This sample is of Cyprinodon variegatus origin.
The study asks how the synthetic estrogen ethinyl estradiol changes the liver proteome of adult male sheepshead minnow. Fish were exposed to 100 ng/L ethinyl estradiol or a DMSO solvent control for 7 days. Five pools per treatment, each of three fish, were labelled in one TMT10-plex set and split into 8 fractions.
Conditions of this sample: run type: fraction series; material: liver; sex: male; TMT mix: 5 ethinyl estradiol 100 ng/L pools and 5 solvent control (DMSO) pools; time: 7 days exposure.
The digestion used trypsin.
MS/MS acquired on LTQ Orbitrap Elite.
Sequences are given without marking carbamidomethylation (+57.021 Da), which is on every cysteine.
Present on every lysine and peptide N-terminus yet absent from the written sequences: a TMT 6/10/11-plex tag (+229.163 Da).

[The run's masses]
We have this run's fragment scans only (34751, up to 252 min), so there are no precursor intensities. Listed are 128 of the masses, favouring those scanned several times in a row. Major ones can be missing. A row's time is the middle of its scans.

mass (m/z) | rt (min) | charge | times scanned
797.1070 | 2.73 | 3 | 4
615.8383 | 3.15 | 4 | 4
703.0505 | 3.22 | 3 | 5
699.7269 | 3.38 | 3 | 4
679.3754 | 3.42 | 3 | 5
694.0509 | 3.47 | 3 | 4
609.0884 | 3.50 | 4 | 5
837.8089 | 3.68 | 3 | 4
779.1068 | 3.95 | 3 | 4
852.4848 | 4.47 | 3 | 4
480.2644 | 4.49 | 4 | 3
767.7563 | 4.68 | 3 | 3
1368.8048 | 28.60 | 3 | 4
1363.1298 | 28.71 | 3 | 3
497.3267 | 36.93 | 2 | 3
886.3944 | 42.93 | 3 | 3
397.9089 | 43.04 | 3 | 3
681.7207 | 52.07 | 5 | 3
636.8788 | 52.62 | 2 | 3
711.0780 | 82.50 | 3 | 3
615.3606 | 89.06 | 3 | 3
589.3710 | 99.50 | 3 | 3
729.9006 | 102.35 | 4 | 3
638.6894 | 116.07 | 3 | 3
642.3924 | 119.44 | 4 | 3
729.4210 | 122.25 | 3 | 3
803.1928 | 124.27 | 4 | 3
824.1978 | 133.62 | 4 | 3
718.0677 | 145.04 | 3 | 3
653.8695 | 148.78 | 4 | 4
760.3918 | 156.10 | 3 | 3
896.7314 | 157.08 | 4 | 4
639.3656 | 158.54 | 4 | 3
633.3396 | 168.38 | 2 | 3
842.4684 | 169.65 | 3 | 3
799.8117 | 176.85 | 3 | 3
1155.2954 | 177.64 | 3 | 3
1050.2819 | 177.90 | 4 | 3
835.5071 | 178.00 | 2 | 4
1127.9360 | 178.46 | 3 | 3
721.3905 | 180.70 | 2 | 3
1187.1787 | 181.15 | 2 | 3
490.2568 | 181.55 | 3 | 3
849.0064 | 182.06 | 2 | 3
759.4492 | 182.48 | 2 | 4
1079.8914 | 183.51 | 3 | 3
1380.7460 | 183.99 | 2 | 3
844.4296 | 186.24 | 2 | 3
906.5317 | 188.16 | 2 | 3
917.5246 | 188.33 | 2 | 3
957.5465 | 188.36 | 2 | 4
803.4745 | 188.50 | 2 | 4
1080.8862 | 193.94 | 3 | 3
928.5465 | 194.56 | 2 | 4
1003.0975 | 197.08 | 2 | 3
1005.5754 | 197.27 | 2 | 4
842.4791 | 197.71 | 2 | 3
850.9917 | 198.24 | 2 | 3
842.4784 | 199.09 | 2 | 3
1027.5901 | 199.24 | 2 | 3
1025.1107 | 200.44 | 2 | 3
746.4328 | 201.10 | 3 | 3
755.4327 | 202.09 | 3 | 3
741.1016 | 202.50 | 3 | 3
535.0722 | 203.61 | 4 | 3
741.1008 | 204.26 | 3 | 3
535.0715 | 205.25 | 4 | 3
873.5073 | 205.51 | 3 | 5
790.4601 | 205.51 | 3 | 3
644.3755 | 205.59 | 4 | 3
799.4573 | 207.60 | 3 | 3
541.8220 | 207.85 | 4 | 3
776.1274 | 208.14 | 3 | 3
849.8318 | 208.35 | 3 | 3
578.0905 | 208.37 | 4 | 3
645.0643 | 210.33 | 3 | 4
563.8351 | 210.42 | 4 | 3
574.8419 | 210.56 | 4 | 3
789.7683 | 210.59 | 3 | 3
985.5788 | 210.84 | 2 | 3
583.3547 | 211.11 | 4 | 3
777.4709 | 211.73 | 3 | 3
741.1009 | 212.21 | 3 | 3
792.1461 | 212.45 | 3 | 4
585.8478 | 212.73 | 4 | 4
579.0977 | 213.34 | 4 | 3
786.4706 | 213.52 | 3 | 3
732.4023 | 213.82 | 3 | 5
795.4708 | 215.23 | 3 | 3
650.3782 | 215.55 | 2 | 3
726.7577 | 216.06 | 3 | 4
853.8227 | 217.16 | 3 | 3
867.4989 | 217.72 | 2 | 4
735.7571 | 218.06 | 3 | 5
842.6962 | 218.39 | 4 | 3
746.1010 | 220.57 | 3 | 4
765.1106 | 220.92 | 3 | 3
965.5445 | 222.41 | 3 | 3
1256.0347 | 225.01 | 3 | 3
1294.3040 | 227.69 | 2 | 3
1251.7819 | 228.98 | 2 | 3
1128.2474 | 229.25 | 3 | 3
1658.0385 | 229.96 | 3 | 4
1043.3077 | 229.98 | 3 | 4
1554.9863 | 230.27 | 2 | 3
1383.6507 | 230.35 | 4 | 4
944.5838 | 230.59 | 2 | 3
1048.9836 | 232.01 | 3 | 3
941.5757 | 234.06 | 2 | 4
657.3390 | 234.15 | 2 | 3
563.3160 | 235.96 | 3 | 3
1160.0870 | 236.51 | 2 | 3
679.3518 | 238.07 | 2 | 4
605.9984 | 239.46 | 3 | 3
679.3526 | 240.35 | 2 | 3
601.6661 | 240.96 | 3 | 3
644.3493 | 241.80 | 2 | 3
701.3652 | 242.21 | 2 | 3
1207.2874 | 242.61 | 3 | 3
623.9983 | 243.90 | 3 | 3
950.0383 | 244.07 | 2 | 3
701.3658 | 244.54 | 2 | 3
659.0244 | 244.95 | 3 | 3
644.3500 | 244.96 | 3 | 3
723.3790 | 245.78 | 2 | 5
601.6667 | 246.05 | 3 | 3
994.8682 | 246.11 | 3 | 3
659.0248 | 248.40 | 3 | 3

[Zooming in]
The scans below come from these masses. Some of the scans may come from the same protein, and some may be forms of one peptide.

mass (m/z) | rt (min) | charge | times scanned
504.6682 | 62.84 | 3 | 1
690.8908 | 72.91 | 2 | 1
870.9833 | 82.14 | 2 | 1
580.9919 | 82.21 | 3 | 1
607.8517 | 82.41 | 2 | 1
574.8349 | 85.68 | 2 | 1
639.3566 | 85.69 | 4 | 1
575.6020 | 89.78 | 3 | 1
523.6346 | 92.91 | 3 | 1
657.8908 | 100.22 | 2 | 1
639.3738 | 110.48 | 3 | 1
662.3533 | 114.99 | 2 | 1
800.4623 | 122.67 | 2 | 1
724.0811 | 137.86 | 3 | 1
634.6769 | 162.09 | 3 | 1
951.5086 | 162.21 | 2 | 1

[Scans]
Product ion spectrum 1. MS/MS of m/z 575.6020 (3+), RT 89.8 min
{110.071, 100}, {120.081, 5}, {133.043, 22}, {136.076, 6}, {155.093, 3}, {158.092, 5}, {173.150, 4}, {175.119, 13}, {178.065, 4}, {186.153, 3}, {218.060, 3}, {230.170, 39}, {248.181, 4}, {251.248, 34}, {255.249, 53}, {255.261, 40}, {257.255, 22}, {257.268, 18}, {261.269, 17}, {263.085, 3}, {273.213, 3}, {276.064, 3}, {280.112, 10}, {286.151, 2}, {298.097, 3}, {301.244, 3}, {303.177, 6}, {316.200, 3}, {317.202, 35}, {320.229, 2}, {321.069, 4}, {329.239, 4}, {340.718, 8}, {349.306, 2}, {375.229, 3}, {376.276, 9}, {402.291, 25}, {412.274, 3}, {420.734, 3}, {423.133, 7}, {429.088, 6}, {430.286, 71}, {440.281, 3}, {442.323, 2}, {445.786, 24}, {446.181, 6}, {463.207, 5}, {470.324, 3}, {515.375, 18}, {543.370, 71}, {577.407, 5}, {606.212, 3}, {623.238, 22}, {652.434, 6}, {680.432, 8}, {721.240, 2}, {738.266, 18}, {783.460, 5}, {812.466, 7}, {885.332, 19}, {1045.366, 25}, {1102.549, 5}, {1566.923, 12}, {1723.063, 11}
Fragment assignments:
110.071 Imm-H
430.286 b2
543.370 b3
230.170 tag ion
317.202 b1
1045.366 y8
402.291 a2
133.043 Imm-C(cam)
623.238 y5
885.332 y7
738.266 y6
515.375 a3
175.119 y1
680.432 b4
340.718 b4²⁺
423.133 int. CFD
446.181 y4-NH3
652.434 a4
303.177 y3
1102.549 b7
120.081 Imm-F
158.092 y1-NH3
463.207 y4
321.069 int. CC
412.274 b2-H2O
276.064 int. DC
298.097 int. HC
420.734 b5²⁺
218.060 int. CG
606.212 y5-NH3
721.240 y6-NH3
286.151 y3-NH3
Call: SLLHCFDCCGAR
Posterior probability: 99%
Source protein: long-chain-fatty-acid--CoA ligase (A0A3Q2E6S1)

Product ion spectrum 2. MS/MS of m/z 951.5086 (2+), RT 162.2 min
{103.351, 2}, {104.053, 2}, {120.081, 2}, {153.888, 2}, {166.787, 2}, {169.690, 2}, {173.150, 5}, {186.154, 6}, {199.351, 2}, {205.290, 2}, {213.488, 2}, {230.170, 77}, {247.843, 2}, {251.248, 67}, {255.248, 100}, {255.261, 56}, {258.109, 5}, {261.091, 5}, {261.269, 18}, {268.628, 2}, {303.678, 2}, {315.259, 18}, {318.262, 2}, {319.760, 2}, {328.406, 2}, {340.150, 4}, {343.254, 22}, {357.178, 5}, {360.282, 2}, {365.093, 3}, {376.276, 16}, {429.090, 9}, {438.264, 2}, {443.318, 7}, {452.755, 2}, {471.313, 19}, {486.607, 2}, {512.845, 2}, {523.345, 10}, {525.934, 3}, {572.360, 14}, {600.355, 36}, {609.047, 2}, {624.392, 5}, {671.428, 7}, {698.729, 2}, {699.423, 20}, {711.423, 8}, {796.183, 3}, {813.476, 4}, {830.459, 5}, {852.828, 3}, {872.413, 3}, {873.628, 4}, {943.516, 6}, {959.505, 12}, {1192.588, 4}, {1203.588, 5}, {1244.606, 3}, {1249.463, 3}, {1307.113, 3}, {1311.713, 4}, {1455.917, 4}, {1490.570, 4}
Fragment assignments:
230.170 tag ion
600.355 b3
343.254 b1
699.423 b4
471.313 b2
315.259 a1
376.276 y1
572.360 a3
959.505 b6
523.345 y2
711.423 y4
671.428 a4
443.318 a2
943.516 y6
830.459 b5
357.178 int. QEV
1203.588 y8
624.392 y3
104.053 Imm-M
120.081 Imm-F
Call: IQEVMEMTSTFK
Posterior probability: 99%
Source protein: long-chain-fatty-acid--CoA ligase (A0A3Q2E6S1)

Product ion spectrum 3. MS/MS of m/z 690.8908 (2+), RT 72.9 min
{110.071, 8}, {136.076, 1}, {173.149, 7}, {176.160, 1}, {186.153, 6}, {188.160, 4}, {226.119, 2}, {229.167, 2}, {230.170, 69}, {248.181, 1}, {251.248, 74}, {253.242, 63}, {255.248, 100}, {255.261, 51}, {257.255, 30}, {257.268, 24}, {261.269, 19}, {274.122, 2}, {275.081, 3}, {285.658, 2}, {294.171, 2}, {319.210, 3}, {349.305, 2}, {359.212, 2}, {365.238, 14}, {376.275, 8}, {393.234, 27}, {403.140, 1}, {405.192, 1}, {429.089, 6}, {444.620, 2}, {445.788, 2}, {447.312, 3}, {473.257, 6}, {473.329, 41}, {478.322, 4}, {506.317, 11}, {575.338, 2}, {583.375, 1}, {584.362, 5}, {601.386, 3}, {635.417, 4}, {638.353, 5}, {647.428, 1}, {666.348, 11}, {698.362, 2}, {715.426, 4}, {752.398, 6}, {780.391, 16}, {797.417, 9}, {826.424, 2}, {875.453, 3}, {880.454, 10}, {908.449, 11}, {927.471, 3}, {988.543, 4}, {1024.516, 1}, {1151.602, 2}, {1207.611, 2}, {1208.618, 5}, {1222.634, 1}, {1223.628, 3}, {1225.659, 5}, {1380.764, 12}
Fragment assignments:
230.170 tag ion
473.329 y2
393.234 b1
780.391 b4
365.238 a1
1380.764 p
666.348 b3
908.449 b5
506.317 b2
880.454 a5
376.275 y1
752.398 a4
638.353 a3
584.362 y3-NH3
715.426 y4
988.543 y6
478.322 a2
875.453 y5
601.386 y3
136.076 Imm-Y
403.140 int. CNQ
583.375 y3-H2O
Call: YLCNQPK
Posterior probability: 99%
Source protein: long-chain-fatty-acid--CoA ligase (A0A3Q2E6S1)

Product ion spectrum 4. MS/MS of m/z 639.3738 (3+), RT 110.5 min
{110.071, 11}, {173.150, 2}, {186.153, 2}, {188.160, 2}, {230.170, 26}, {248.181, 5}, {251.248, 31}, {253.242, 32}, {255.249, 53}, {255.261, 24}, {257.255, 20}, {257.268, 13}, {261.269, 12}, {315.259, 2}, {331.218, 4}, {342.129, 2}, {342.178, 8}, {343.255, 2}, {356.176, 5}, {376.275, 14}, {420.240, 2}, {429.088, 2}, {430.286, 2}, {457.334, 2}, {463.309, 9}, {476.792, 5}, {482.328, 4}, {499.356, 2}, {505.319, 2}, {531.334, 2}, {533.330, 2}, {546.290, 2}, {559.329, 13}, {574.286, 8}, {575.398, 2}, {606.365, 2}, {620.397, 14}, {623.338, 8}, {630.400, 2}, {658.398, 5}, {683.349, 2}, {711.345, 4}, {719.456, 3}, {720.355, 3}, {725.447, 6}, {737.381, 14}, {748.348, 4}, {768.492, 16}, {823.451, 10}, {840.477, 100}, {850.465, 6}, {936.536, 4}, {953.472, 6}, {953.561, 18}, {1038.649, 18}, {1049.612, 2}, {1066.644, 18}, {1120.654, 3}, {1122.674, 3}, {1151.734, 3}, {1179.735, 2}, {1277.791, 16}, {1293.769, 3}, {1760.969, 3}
Fragment assignments:
840.477 b5
230.170 tag ion
1066.644 b7
953.561 b6
1038.649 a7
737.381 y4
376.275 y1
823.451 b5-NH3
463.309 y2
623.338 y3
850.465 y5
725.447 b4
482.328 b2-NH3
936.536 b6-NH3
1293.769 b9
720.355 y4-NH3
1151.734 a8
499.356 b2
1179.735 b8
315.259 a1
343.255 b1
342.129 int. PED
1049.612 b7-NH3
Call: IRPEDIIINCSK
Posterior probability: 99%
Source protein: DNA topoisomerase I (A0A3Q2C6M7)

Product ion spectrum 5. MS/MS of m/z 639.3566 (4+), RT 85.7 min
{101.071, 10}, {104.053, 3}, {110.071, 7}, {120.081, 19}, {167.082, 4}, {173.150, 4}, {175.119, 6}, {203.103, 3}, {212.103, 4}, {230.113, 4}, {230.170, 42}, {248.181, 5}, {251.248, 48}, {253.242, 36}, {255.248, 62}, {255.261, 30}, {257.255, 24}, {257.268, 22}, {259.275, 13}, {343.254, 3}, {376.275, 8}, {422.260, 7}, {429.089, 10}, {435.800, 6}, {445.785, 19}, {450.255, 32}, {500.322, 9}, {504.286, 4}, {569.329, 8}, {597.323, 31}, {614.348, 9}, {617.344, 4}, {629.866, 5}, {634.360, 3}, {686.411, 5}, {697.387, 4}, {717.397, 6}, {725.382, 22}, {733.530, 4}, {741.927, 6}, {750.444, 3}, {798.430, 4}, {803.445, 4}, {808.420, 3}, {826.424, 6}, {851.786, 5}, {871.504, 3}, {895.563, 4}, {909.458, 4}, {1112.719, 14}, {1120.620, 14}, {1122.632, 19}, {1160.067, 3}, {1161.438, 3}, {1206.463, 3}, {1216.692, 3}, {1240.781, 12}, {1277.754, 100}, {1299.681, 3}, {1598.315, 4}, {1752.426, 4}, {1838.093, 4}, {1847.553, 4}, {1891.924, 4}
Fragment assignments:
230.170 tag ion
450.255 b2
597.323 b3
725.382 b4
120.081 Imm-F
1112.719 y5
1240.781 y6
101.071 Imm-Q
500.322 y4²⁺
376.275 y1
569.329 a3
422.260 a2
110.071 Imm-H
826.424 b5
435.800 y3²⁺
741.927 y8-NH3²⁺
686.411 y7²⁺
798.430 a5
697.387 a4
909.458 b6-H2O
733.530 y2
104.053 Imm-M
750.444 y8²⁺
808.420 b5-H2O
Call: GYFQTTQQMQIEHKK
Posterior probability: 99%
Source protein: Cytochrome P450 family 27 subfamily A member 3 (A0A3Q2EI31)

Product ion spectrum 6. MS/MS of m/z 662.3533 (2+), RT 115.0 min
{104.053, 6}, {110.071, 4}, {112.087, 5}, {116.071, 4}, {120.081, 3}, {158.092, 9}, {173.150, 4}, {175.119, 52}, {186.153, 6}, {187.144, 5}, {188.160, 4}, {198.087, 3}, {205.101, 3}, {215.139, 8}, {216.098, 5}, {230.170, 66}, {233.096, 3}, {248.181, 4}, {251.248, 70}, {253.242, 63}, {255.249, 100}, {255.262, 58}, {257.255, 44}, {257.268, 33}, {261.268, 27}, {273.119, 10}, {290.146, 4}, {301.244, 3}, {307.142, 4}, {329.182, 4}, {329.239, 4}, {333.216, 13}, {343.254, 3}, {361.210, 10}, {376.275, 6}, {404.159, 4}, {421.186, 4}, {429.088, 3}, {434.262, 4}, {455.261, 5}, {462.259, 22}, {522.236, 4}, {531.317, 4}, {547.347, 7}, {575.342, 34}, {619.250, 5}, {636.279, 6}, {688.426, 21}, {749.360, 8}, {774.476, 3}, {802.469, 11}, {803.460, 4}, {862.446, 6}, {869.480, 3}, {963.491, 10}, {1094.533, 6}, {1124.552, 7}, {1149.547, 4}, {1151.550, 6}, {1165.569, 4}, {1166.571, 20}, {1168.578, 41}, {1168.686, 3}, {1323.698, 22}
Fragment assignments:
230.170 tag ion
175.119 y1
575.342 b3
1323.698 p
462.259 b2
688.426 b4
333.216 a1
802.469 b5
361.210 b1
963.491 y8
273.119 y2-NH3
158.092 y1-NH3
749.360 y6
547.347 a3
636.279 y5
104.053 Imm-M
862.446 y7
619.250 y5-NH3
112.087 Imm-R-NH3
290.146 y2
434.262 a2
421.186 y3
404.159 y3-NH3
522.236 y4
329.182 int. LNT
774.476 a5
Call: MTLLNTMDR
Posterior probability: 99%
Source protein: 2-oxoisovalerate dehydrogenase subunit alpha (A0A3Q2FDY7)

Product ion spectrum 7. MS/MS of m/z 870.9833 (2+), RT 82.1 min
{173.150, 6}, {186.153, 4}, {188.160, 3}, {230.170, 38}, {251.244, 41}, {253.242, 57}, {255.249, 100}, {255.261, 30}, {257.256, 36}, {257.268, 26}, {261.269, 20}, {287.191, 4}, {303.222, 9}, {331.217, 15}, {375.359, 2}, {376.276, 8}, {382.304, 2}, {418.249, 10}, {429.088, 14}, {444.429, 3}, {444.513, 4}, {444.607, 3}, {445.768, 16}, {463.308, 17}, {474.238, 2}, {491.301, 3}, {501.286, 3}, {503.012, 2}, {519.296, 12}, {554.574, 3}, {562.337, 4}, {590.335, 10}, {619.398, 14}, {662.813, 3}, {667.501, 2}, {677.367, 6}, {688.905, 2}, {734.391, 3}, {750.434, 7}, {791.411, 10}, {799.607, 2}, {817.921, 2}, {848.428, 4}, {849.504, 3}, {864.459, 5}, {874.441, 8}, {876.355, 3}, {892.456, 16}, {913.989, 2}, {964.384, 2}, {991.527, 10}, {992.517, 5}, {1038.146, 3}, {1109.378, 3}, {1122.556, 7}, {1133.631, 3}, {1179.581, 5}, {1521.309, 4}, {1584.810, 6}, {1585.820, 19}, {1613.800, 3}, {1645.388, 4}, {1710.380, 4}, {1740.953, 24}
Fragment assignments:
230.170 tag ion
1740.953 p
463.308 y2
892.456 b8
331.217 b1
619.398 y4
519.296 b3
991.527 b9
418.249 b2
791.411 b7
590.335 b4
303.222 a1
376.276 y1
874.441 b8-H2O
1122.556 b10
750.434 y5
677.367 b5
864.459 a8
1179.581 b11
562.337 a4
734.391 b6
501.286 b3-H2O
849.504 y6
491.301 a3
1133.631 y10-H2O
Call: TSTASGGTVMGVSK
Posterior probability: 99%
Source protein: Cytochrome P450 family 27 subfamily A member 3 (A0A3Q2EI31)

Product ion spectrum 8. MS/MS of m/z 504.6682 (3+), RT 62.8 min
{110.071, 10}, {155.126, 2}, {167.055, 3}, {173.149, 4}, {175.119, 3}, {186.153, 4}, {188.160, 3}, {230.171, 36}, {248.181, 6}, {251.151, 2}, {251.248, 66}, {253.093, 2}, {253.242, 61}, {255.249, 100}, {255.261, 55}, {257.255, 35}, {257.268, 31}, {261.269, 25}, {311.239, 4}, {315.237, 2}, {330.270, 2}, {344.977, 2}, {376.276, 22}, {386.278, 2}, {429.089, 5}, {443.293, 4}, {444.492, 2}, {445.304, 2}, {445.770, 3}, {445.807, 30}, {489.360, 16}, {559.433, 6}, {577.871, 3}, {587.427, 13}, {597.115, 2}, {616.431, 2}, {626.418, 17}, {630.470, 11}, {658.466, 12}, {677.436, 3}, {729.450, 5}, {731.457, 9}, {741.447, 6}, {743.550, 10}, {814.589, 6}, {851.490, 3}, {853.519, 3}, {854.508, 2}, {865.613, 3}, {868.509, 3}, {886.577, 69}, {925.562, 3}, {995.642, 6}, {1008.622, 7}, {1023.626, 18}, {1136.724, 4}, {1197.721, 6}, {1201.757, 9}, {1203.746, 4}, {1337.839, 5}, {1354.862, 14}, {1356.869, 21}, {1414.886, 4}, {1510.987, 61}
Fragment assignments:
886.577 b4
230.171 tag ion
376.276 y1
1023.626 b5
626.418 y3
489.360 y2
587.427 b1
658.466 b2
630.470 a2
743.550 a3
110.071 Imm-H
559.433 a1
995.642 a5
741.447 y4
1136.724 b6
925.562 y6
386.278 b3²⁺
Call: KAIDHLK
Posterior probability: 95%
Source protein: Mitochondrial pyruvate carrier (A0A3Q2CR41)

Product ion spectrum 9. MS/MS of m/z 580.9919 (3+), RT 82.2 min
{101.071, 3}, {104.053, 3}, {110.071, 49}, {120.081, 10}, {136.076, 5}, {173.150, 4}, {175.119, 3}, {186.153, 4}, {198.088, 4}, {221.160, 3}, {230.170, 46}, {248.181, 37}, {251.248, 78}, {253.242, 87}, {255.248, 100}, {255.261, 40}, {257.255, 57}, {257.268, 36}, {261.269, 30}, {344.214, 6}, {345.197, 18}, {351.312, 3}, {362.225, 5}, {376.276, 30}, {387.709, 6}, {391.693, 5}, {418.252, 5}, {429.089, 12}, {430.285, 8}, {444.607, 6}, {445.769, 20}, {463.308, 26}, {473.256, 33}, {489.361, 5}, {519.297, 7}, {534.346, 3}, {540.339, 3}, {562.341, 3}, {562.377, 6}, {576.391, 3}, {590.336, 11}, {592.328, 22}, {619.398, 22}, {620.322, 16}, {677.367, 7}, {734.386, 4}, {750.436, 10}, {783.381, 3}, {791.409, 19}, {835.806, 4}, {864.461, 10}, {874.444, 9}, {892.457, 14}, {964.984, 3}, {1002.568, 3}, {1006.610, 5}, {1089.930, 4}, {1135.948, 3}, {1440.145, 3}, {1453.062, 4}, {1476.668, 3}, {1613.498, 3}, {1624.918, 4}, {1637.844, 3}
Same neutral mass as scan 7, in a different charge state and at about the same time. Recurring here: scan 7's b5, b6, b7, b8, y1, y2, y4 and y5.
Fragment assignments:
230.170 tag ion
376.276 y1
463.308 y2
619.398 y4
791.409 b7
892.457 b8
590.336 b4
864.461 a8
750.436 y5
874.444 b8-H2O
519.297 b3
677.367 b5
562.377 y3
418.252 b2
734.386 b6
562.341 a4
104.053 Imm-M
Call: TSTASGGTVMGVSK
Posterior probability: 99%
Source protein: Cytochrome P450 family 27 subfamily A member 3 (A0A3Q2EI31)

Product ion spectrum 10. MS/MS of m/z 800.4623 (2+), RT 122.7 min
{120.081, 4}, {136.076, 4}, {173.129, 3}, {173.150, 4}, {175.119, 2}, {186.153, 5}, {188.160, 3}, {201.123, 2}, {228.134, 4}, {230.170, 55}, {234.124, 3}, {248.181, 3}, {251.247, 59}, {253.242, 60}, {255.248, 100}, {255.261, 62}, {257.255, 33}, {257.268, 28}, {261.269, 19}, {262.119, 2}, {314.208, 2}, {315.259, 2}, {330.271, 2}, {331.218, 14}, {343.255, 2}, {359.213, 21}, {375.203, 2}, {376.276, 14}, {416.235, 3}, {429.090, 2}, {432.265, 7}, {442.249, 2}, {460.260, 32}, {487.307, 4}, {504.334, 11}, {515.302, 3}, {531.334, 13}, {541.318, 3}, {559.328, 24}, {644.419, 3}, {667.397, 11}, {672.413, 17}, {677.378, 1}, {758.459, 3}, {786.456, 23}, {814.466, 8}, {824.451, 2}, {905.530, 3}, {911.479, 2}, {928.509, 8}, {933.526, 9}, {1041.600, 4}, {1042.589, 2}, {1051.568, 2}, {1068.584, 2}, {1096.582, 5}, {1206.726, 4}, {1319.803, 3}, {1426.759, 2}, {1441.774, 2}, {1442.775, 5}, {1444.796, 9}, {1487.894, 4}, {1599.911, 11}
Fragment assignments:
230.170 tag ion
460.260 b2
559.328 b3
786.456 b5
359.213 b1
672.413 b4
376.276 y1
331.218 a1
531.334 a3
504.334 y2
1599.911 p
667.397 y3
933.526 b6
928.509 y5
814.466 y4
432.265 a2
1096.582 b7
136.076 Imm-Y
1041.600 y6
120.081 Imm-F
487.307 y2-NH3
758.459 a5
905.530 a6
644.419 a4
541.318 b3-H2O
375.203 int. LNF
442.249 b2-H2O
911.479 y5-NH3
314.208 int. TVL
Call: ETVLNFYQK
Posterior probability: 99%
Source protein: 2-oxoisovalerate dehydrogenase subunit alpha (A0A3Q2FDY7)

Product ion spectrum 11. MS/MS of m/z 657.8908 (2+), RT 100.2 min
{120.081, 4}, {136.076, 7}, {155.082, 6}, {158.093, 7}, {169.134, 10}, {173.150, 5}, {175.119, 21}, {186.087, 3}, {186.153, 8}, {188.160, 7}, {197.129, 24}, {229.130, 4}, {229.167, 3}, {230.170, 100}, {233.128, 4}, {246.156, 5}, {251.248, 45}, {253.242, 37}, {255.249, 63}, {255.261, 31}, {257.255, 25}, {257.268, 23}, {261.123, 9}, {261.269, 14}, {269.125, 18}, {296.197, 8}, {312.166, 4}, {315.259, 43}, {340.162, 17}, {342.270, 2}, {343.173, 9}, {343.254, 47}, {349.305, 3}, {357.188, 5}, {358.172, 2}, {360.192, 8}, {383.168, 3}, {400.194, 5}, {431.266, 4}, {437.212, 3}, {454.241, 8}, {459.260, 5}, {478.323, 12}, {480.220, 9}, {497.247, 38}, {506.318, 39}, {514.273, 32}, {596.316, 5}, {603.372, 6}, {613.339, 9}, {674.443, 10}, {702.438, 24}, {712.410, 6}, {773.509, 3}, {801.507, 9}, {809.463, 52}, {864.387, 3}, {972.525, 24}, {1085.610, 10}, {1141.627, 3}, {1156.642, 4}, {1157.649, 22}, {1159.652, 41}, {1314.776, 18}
Fragment assignments:
230.170 tag ion
809.463 y8
343.254 b1
315.259 a1
506.318 b2
497.247 y5-NH3
514.273 y5
972.525 y9
702.438 b4
175.119 y1
1314.776 p
269.125 int. PGN
340.162 int. PGNA
478.323 a2
674.443 a4
801.507 b5
613.339 y6
343.173 y3-NH3
296.197 int. PVV
360.192 int. YPV
136.076 Imm-Y
158.093 y1-NH3
603.372 b3
712.410 y7
459.260 int. YPVV
400.194 y4-NH3
246.156 y2
596.316 y6-NH3
229.130 y2-NH3
773.509 a5
Call: LYPVVPGNAR
Posterior probability: 99%
Source protein: Cytochrome P450 family 27 subfamily A member 3 (A0A3Q2EI31)

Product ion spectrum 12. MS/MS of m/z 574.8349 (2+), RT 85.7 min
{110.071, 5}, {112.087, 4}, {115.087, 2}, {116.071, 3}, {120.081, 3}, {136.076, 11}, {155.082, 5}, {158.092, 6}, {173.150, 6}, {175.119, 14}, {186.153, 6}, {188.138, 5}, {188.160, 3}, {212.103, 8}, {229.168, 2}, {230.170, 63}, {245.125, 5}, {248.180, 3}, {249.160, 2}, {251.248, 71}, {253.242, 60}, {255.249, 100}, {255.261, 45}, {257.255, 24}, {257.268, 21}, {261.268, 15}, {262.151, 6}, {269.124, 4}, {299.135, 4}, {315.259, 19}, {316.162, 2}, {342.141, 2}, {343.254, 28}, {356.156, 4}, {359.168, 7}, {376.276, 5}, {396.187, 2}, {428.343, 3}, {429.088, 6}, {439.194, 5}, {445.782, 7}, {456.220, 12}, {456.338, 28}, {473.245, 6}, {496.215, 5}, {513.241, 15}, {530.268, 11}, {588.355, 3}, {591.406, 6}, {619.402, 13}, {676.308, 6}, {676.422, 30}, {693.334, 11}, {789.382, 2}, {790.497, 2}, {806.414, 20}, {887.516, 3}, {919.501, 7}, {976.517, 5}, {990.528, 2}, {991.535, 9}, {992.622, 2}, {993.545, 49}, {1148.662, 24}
Fragment assignments:
230.170 tag ion
676.422 b4
456.338 b2
343.254 b1
1148.662 p
806.414 y7
315.259 a1
513.241 y5-NH3
175.119 y1
619.402 b3
456.220 y4-NH3
693.334 y6
530.268 y5
136.076 Imm-Y
359.168 y3-NH3
158.092 y1-NH3
262.151 y2
591.406 a3
676.308 y6-NH3
473.245 y4
245.125 y2-NH3
269.124 int. GPN
112.087 Imm-R-NH3
299.135 int. PNS
356.156 int. GPNS
428.343 a2
887.516 b6
789.382 y7-NH3
Call: LLYGPNSR
Posterior probability: 99%
Source protein: Intelectin 1 (A0A3Q2DX12)

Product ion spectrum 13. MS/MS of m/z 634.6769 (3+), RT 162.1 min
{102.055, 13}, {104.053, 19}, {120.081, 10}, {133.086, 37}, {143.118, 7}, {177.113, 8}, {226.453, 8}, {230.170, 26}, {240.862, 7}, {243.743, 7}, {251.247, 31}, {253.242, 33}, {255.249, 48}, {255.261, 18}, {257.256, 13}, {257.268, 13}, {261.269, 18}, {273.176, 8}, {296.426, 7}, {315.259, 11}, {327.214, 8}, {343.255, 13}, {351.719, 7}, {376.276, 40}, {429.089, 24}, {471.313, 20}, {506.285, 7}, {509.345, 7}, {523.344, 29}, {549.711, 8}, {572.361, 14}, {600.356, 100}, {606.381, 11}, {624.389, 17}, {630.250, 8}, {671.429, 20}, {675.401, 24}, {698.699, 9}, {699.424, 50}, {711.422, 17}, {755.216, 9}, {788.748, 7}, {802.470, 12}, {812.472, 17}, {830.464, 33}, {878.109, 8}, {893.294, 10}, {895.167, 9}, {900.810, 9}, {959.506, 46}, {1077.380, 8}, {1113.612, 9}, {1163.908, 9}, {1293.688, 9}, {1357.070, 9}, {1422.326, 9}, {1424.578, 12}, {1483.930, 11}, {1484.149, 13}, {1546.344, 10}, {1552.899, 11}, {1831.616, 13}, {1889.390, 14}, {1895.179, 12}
The same neutral mass as scan 2, in a different charge state and at about the same time. Shared peaks include scan 2's b3, b4, b5, b6, y1, y2, y3 and y4.
Fragment assignments:
600.356 b3
699.424 b4
959.506 b6
376.276 y1
830.464 b5
523.344 y2
230.170 tag ion
671.429 a4
471.313 b2
104.053 Imm-M
812.472 y5
711.422 y4
624.389 y3
572.361 a3
102.055 Imm-E
343.255 b1
802.470 a5
606.381 y3-H2O
315.259 a1
120.081 Imm-F
Call: IQEVMEMTSTFK
Posterior probability: 99%
Source protein: long-chain-fatty-acid--CoA ligase (A0A3Q2E6S1)

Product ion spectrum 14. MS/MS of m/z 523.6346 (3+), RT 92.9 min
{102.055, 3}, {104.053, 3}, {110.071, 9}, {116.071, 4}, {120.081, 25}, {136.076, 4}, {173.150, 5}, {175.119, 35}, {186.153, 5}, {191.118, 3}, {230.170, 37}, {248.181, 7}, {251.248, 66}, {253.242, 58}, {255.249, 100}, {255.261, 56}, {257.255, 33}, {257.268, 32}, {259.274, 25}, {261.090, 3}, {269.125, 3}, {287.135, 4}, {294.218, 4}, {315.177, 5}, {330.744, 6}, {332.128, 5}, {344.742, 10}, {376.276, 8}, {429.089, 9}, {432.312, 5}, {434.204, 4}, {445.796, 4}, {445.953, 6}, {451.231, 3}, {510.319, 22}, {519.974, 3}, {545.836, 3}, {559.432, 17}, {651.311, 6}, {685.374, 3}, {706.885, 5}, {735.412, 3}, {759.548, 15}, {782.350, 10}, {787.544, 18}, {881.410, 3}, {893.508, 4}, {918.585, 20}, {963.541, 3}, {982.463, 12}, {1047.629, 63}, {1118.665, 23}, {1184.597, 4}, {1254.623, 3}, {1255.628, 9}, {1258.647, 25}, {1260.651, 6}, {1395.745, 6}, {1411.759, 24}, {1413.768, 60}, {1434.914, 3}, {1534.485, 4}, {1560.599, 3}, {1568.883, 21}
Fragment assignments:
1047.629 b5
230.170 tag ion
175.119 y1
120.081 Imm-F
1118.665 b6
1568.883 p
918.585 b4
787.544 b3
559.432 a1
759.548 a3
982.463 y8
782.350 y6
344.742 b2²⁺
651.311 y5
332.128 int. MEA
434.204 y3-NH3
287.135 y2-NH3
294.218 b1²⁺
881.410 y7
451.231 y3
102.055 Imm-E
104.053 Imm-M
Call: KTVMEAFER
Posterior probability: 99%
Source protein: 2-oxoisovalerate dehydrogenase subunit alpha (A0A3Q2FDY7)

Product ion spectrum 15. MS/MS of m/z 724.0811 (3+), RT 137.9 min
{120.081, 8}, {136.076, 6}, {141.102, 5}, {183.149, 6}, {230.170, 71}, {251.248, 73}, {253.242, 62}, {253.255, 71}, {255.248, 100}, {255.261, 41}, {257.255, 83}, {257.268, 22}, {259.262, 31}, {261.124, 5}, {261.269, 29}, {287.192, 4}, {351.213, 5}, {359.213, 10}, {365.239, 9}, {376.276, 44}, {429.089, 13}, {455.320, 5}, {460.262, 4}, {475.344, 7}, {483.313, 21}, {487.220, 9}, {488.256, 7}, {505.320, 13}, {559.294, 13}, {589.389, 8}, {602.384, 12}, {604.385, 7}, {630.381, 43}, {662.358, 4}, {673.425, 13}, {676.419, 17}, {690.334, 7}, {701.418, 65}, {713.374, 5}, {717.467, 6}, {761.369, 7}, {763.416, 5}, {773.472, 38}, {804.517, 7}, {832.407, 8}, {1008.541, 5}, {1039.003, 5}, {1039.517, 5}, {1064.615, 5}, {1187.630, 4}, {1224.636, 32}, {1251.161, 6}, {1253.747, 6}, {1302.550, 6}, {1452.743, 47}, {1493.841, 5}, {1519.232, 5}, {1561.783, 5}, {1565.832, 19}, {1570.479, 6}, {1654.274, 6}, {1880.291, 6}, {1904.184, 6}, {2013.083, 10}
Fragment assignments:
230.170 tag ion
701.418 b5
376.276 y1
630.381 b4
773.472 y5
483.313 b3
676.419 y4
673.425 a5
602.384 a4
487.220 int. PPYE
120.081 Imm-F
589.389 y3
475.344 y2
136.076 Imm-Y
455.320 a3
1187.630 b9
287.192 b1
Call: GPVFAPPYEPLPSNVK
Posterior probability: 99%
Source protein: DNA topoisomerase I (A0A3Q2C6M7)

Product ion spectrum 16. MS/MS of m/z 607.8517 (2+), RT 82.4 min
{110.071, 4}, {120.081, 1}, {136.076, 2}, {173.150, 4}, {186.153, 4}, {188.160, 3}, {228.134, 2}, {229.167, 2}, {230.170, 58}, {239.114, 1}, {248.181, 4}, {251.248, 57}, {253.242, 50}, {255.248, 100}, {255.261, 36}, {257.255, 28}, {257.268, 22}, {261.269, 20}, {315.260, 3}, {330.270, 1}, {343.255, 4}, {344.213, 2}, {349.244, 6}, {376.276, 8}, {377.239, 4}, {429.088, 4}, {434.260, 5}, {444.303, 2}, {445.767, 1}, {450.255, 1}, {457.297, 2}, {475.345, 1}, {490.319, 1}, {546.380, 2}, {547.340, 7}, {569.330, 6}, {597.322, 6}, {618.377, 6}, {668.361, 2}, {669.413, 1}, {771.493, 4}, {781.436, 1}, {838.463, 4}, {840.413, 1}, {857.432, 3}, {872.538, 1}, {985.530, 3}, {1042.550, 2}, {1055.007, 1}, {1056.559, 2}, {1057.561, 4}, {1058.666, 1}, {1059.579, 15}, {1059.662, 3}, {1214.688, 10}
Fragment assignments:
230.170 tag ion
1214.688 p
376.276 y1
547.340 y3
569.330 a3
618.377 y4
349.244 a1
597.322 b3
434.260 b2
377.239 b1
838.463 y6
136.076 Imm-Y
668.361 b4
490.319 y2
120.081 Imm-F
781.436 y5
Call: FGYAGNK
Posterior probability: 90%
Source protein: long-chain-fatty-acid--CoA ligase (A0A3Q2E6S1)

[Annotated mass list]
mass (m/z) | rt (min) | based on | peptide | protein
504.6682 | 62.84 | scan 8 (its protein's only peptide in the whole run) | KAIDHLK | Mitochondrial pyruvate carrier (A0A3Q2CR41) (rests on one peptide)
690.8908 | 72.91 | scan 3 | YLCNQPK | long-chain-fatty-acid--CoA ligase (A0A3Q2E6S1)
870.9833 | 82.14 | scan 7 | TSTASGGTVMGVSK | Cytochrome P450 family 27 subfamily A member 3 (A0A3Q2EI31)
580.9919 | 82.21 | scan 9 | TSTASGGTVMGVSK | Cytochrome P450 family 27 subfamily A member 3 (A0A3Q2EI31)
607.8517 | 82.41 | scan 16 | FGYAGNK | long-chain-fatty-acid--CoA ligase (A0A3Q2E6S1)
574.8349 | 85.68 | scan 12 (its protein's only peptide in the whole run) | LLYGPNSR | Intelectin 1 (A0A3Q2DX12) (rests on one peptide)
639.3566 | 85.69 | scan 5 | GYFQTTQQMQIEHKK | Cytochrome P450 family 27 subfamily A member 3 (A0A3Q2EI31)
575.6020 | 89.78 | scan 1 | SLLHCFDCCGAR | long-chain-fatty-acid--CoA ligase (A0A3Q2E6S1)
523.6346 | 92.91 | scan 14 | KTVMEAFER | 2-oxoisovalerate dehydrogenase subunit alpha (A0A3Q2FDY7)
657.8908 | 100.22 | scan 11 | LYPVVPGNAR | Cytochrome P450 family 27 subfamily A member 3 (A0A3Q2EI31)
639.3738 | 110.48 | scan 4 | IRPEDIIINCSK | DNA topoisomerase I (A0A3Q2C6M7)
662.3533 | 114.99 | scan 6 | MTLLNTMDR | 2-oxoisovalerate dehydrogenase subunit alpha (A0A3Q2FDY7)
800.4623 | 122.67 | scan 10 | ETVLNFYQK | 2-oxoisovalerate dehydrogenase subunit alpha (A0A3Q2FDY7)
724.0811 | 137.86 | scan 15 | GPVFAPPYEPLPSNVK | DNA topoisomerase I (A0A3Q2C6M7)
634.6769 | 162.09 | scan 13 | IQEVMEMTSTFK | long-chain-fatty-acid--CoA ligase (A0A3Q2E6S1)
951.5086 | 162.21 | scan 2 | IQEVMEMTSTFK | long-chain-fatty-acid--CoA ligase (A0A3Q2E6S1)

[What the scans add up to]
- Scans 1, 2, 3, 13 and 16: 4 peptides of long-chain-fatty-acid--CoA ligase (A0A3Q2E6S1). These scans cover residues 153-164, 329-335, 447-453 and 572-583 of its 631 residues.
- Scans 4 and 15: 2 peptides of DNA topoisomerase I (A0A3Q2C6M7). These scans cover residues 211-226 and 364-375 of its 752 residues.
- Scans 5, 7, 9 and 11: 3 peptides of Cytochrome P450 family 27 subfamily A member 3 (A0A3Q2EI31). These scans cover residues 37-50, 73-87 and 390-399 of its 533 residues.
- Scans 6, 10 and 14: 3 peptides of 2-oxoisovalerate dehydrogenase subunit alpha (A0A3Q2FDY7). These scans cover residues 62-79 and 350-358 of its 407 residues.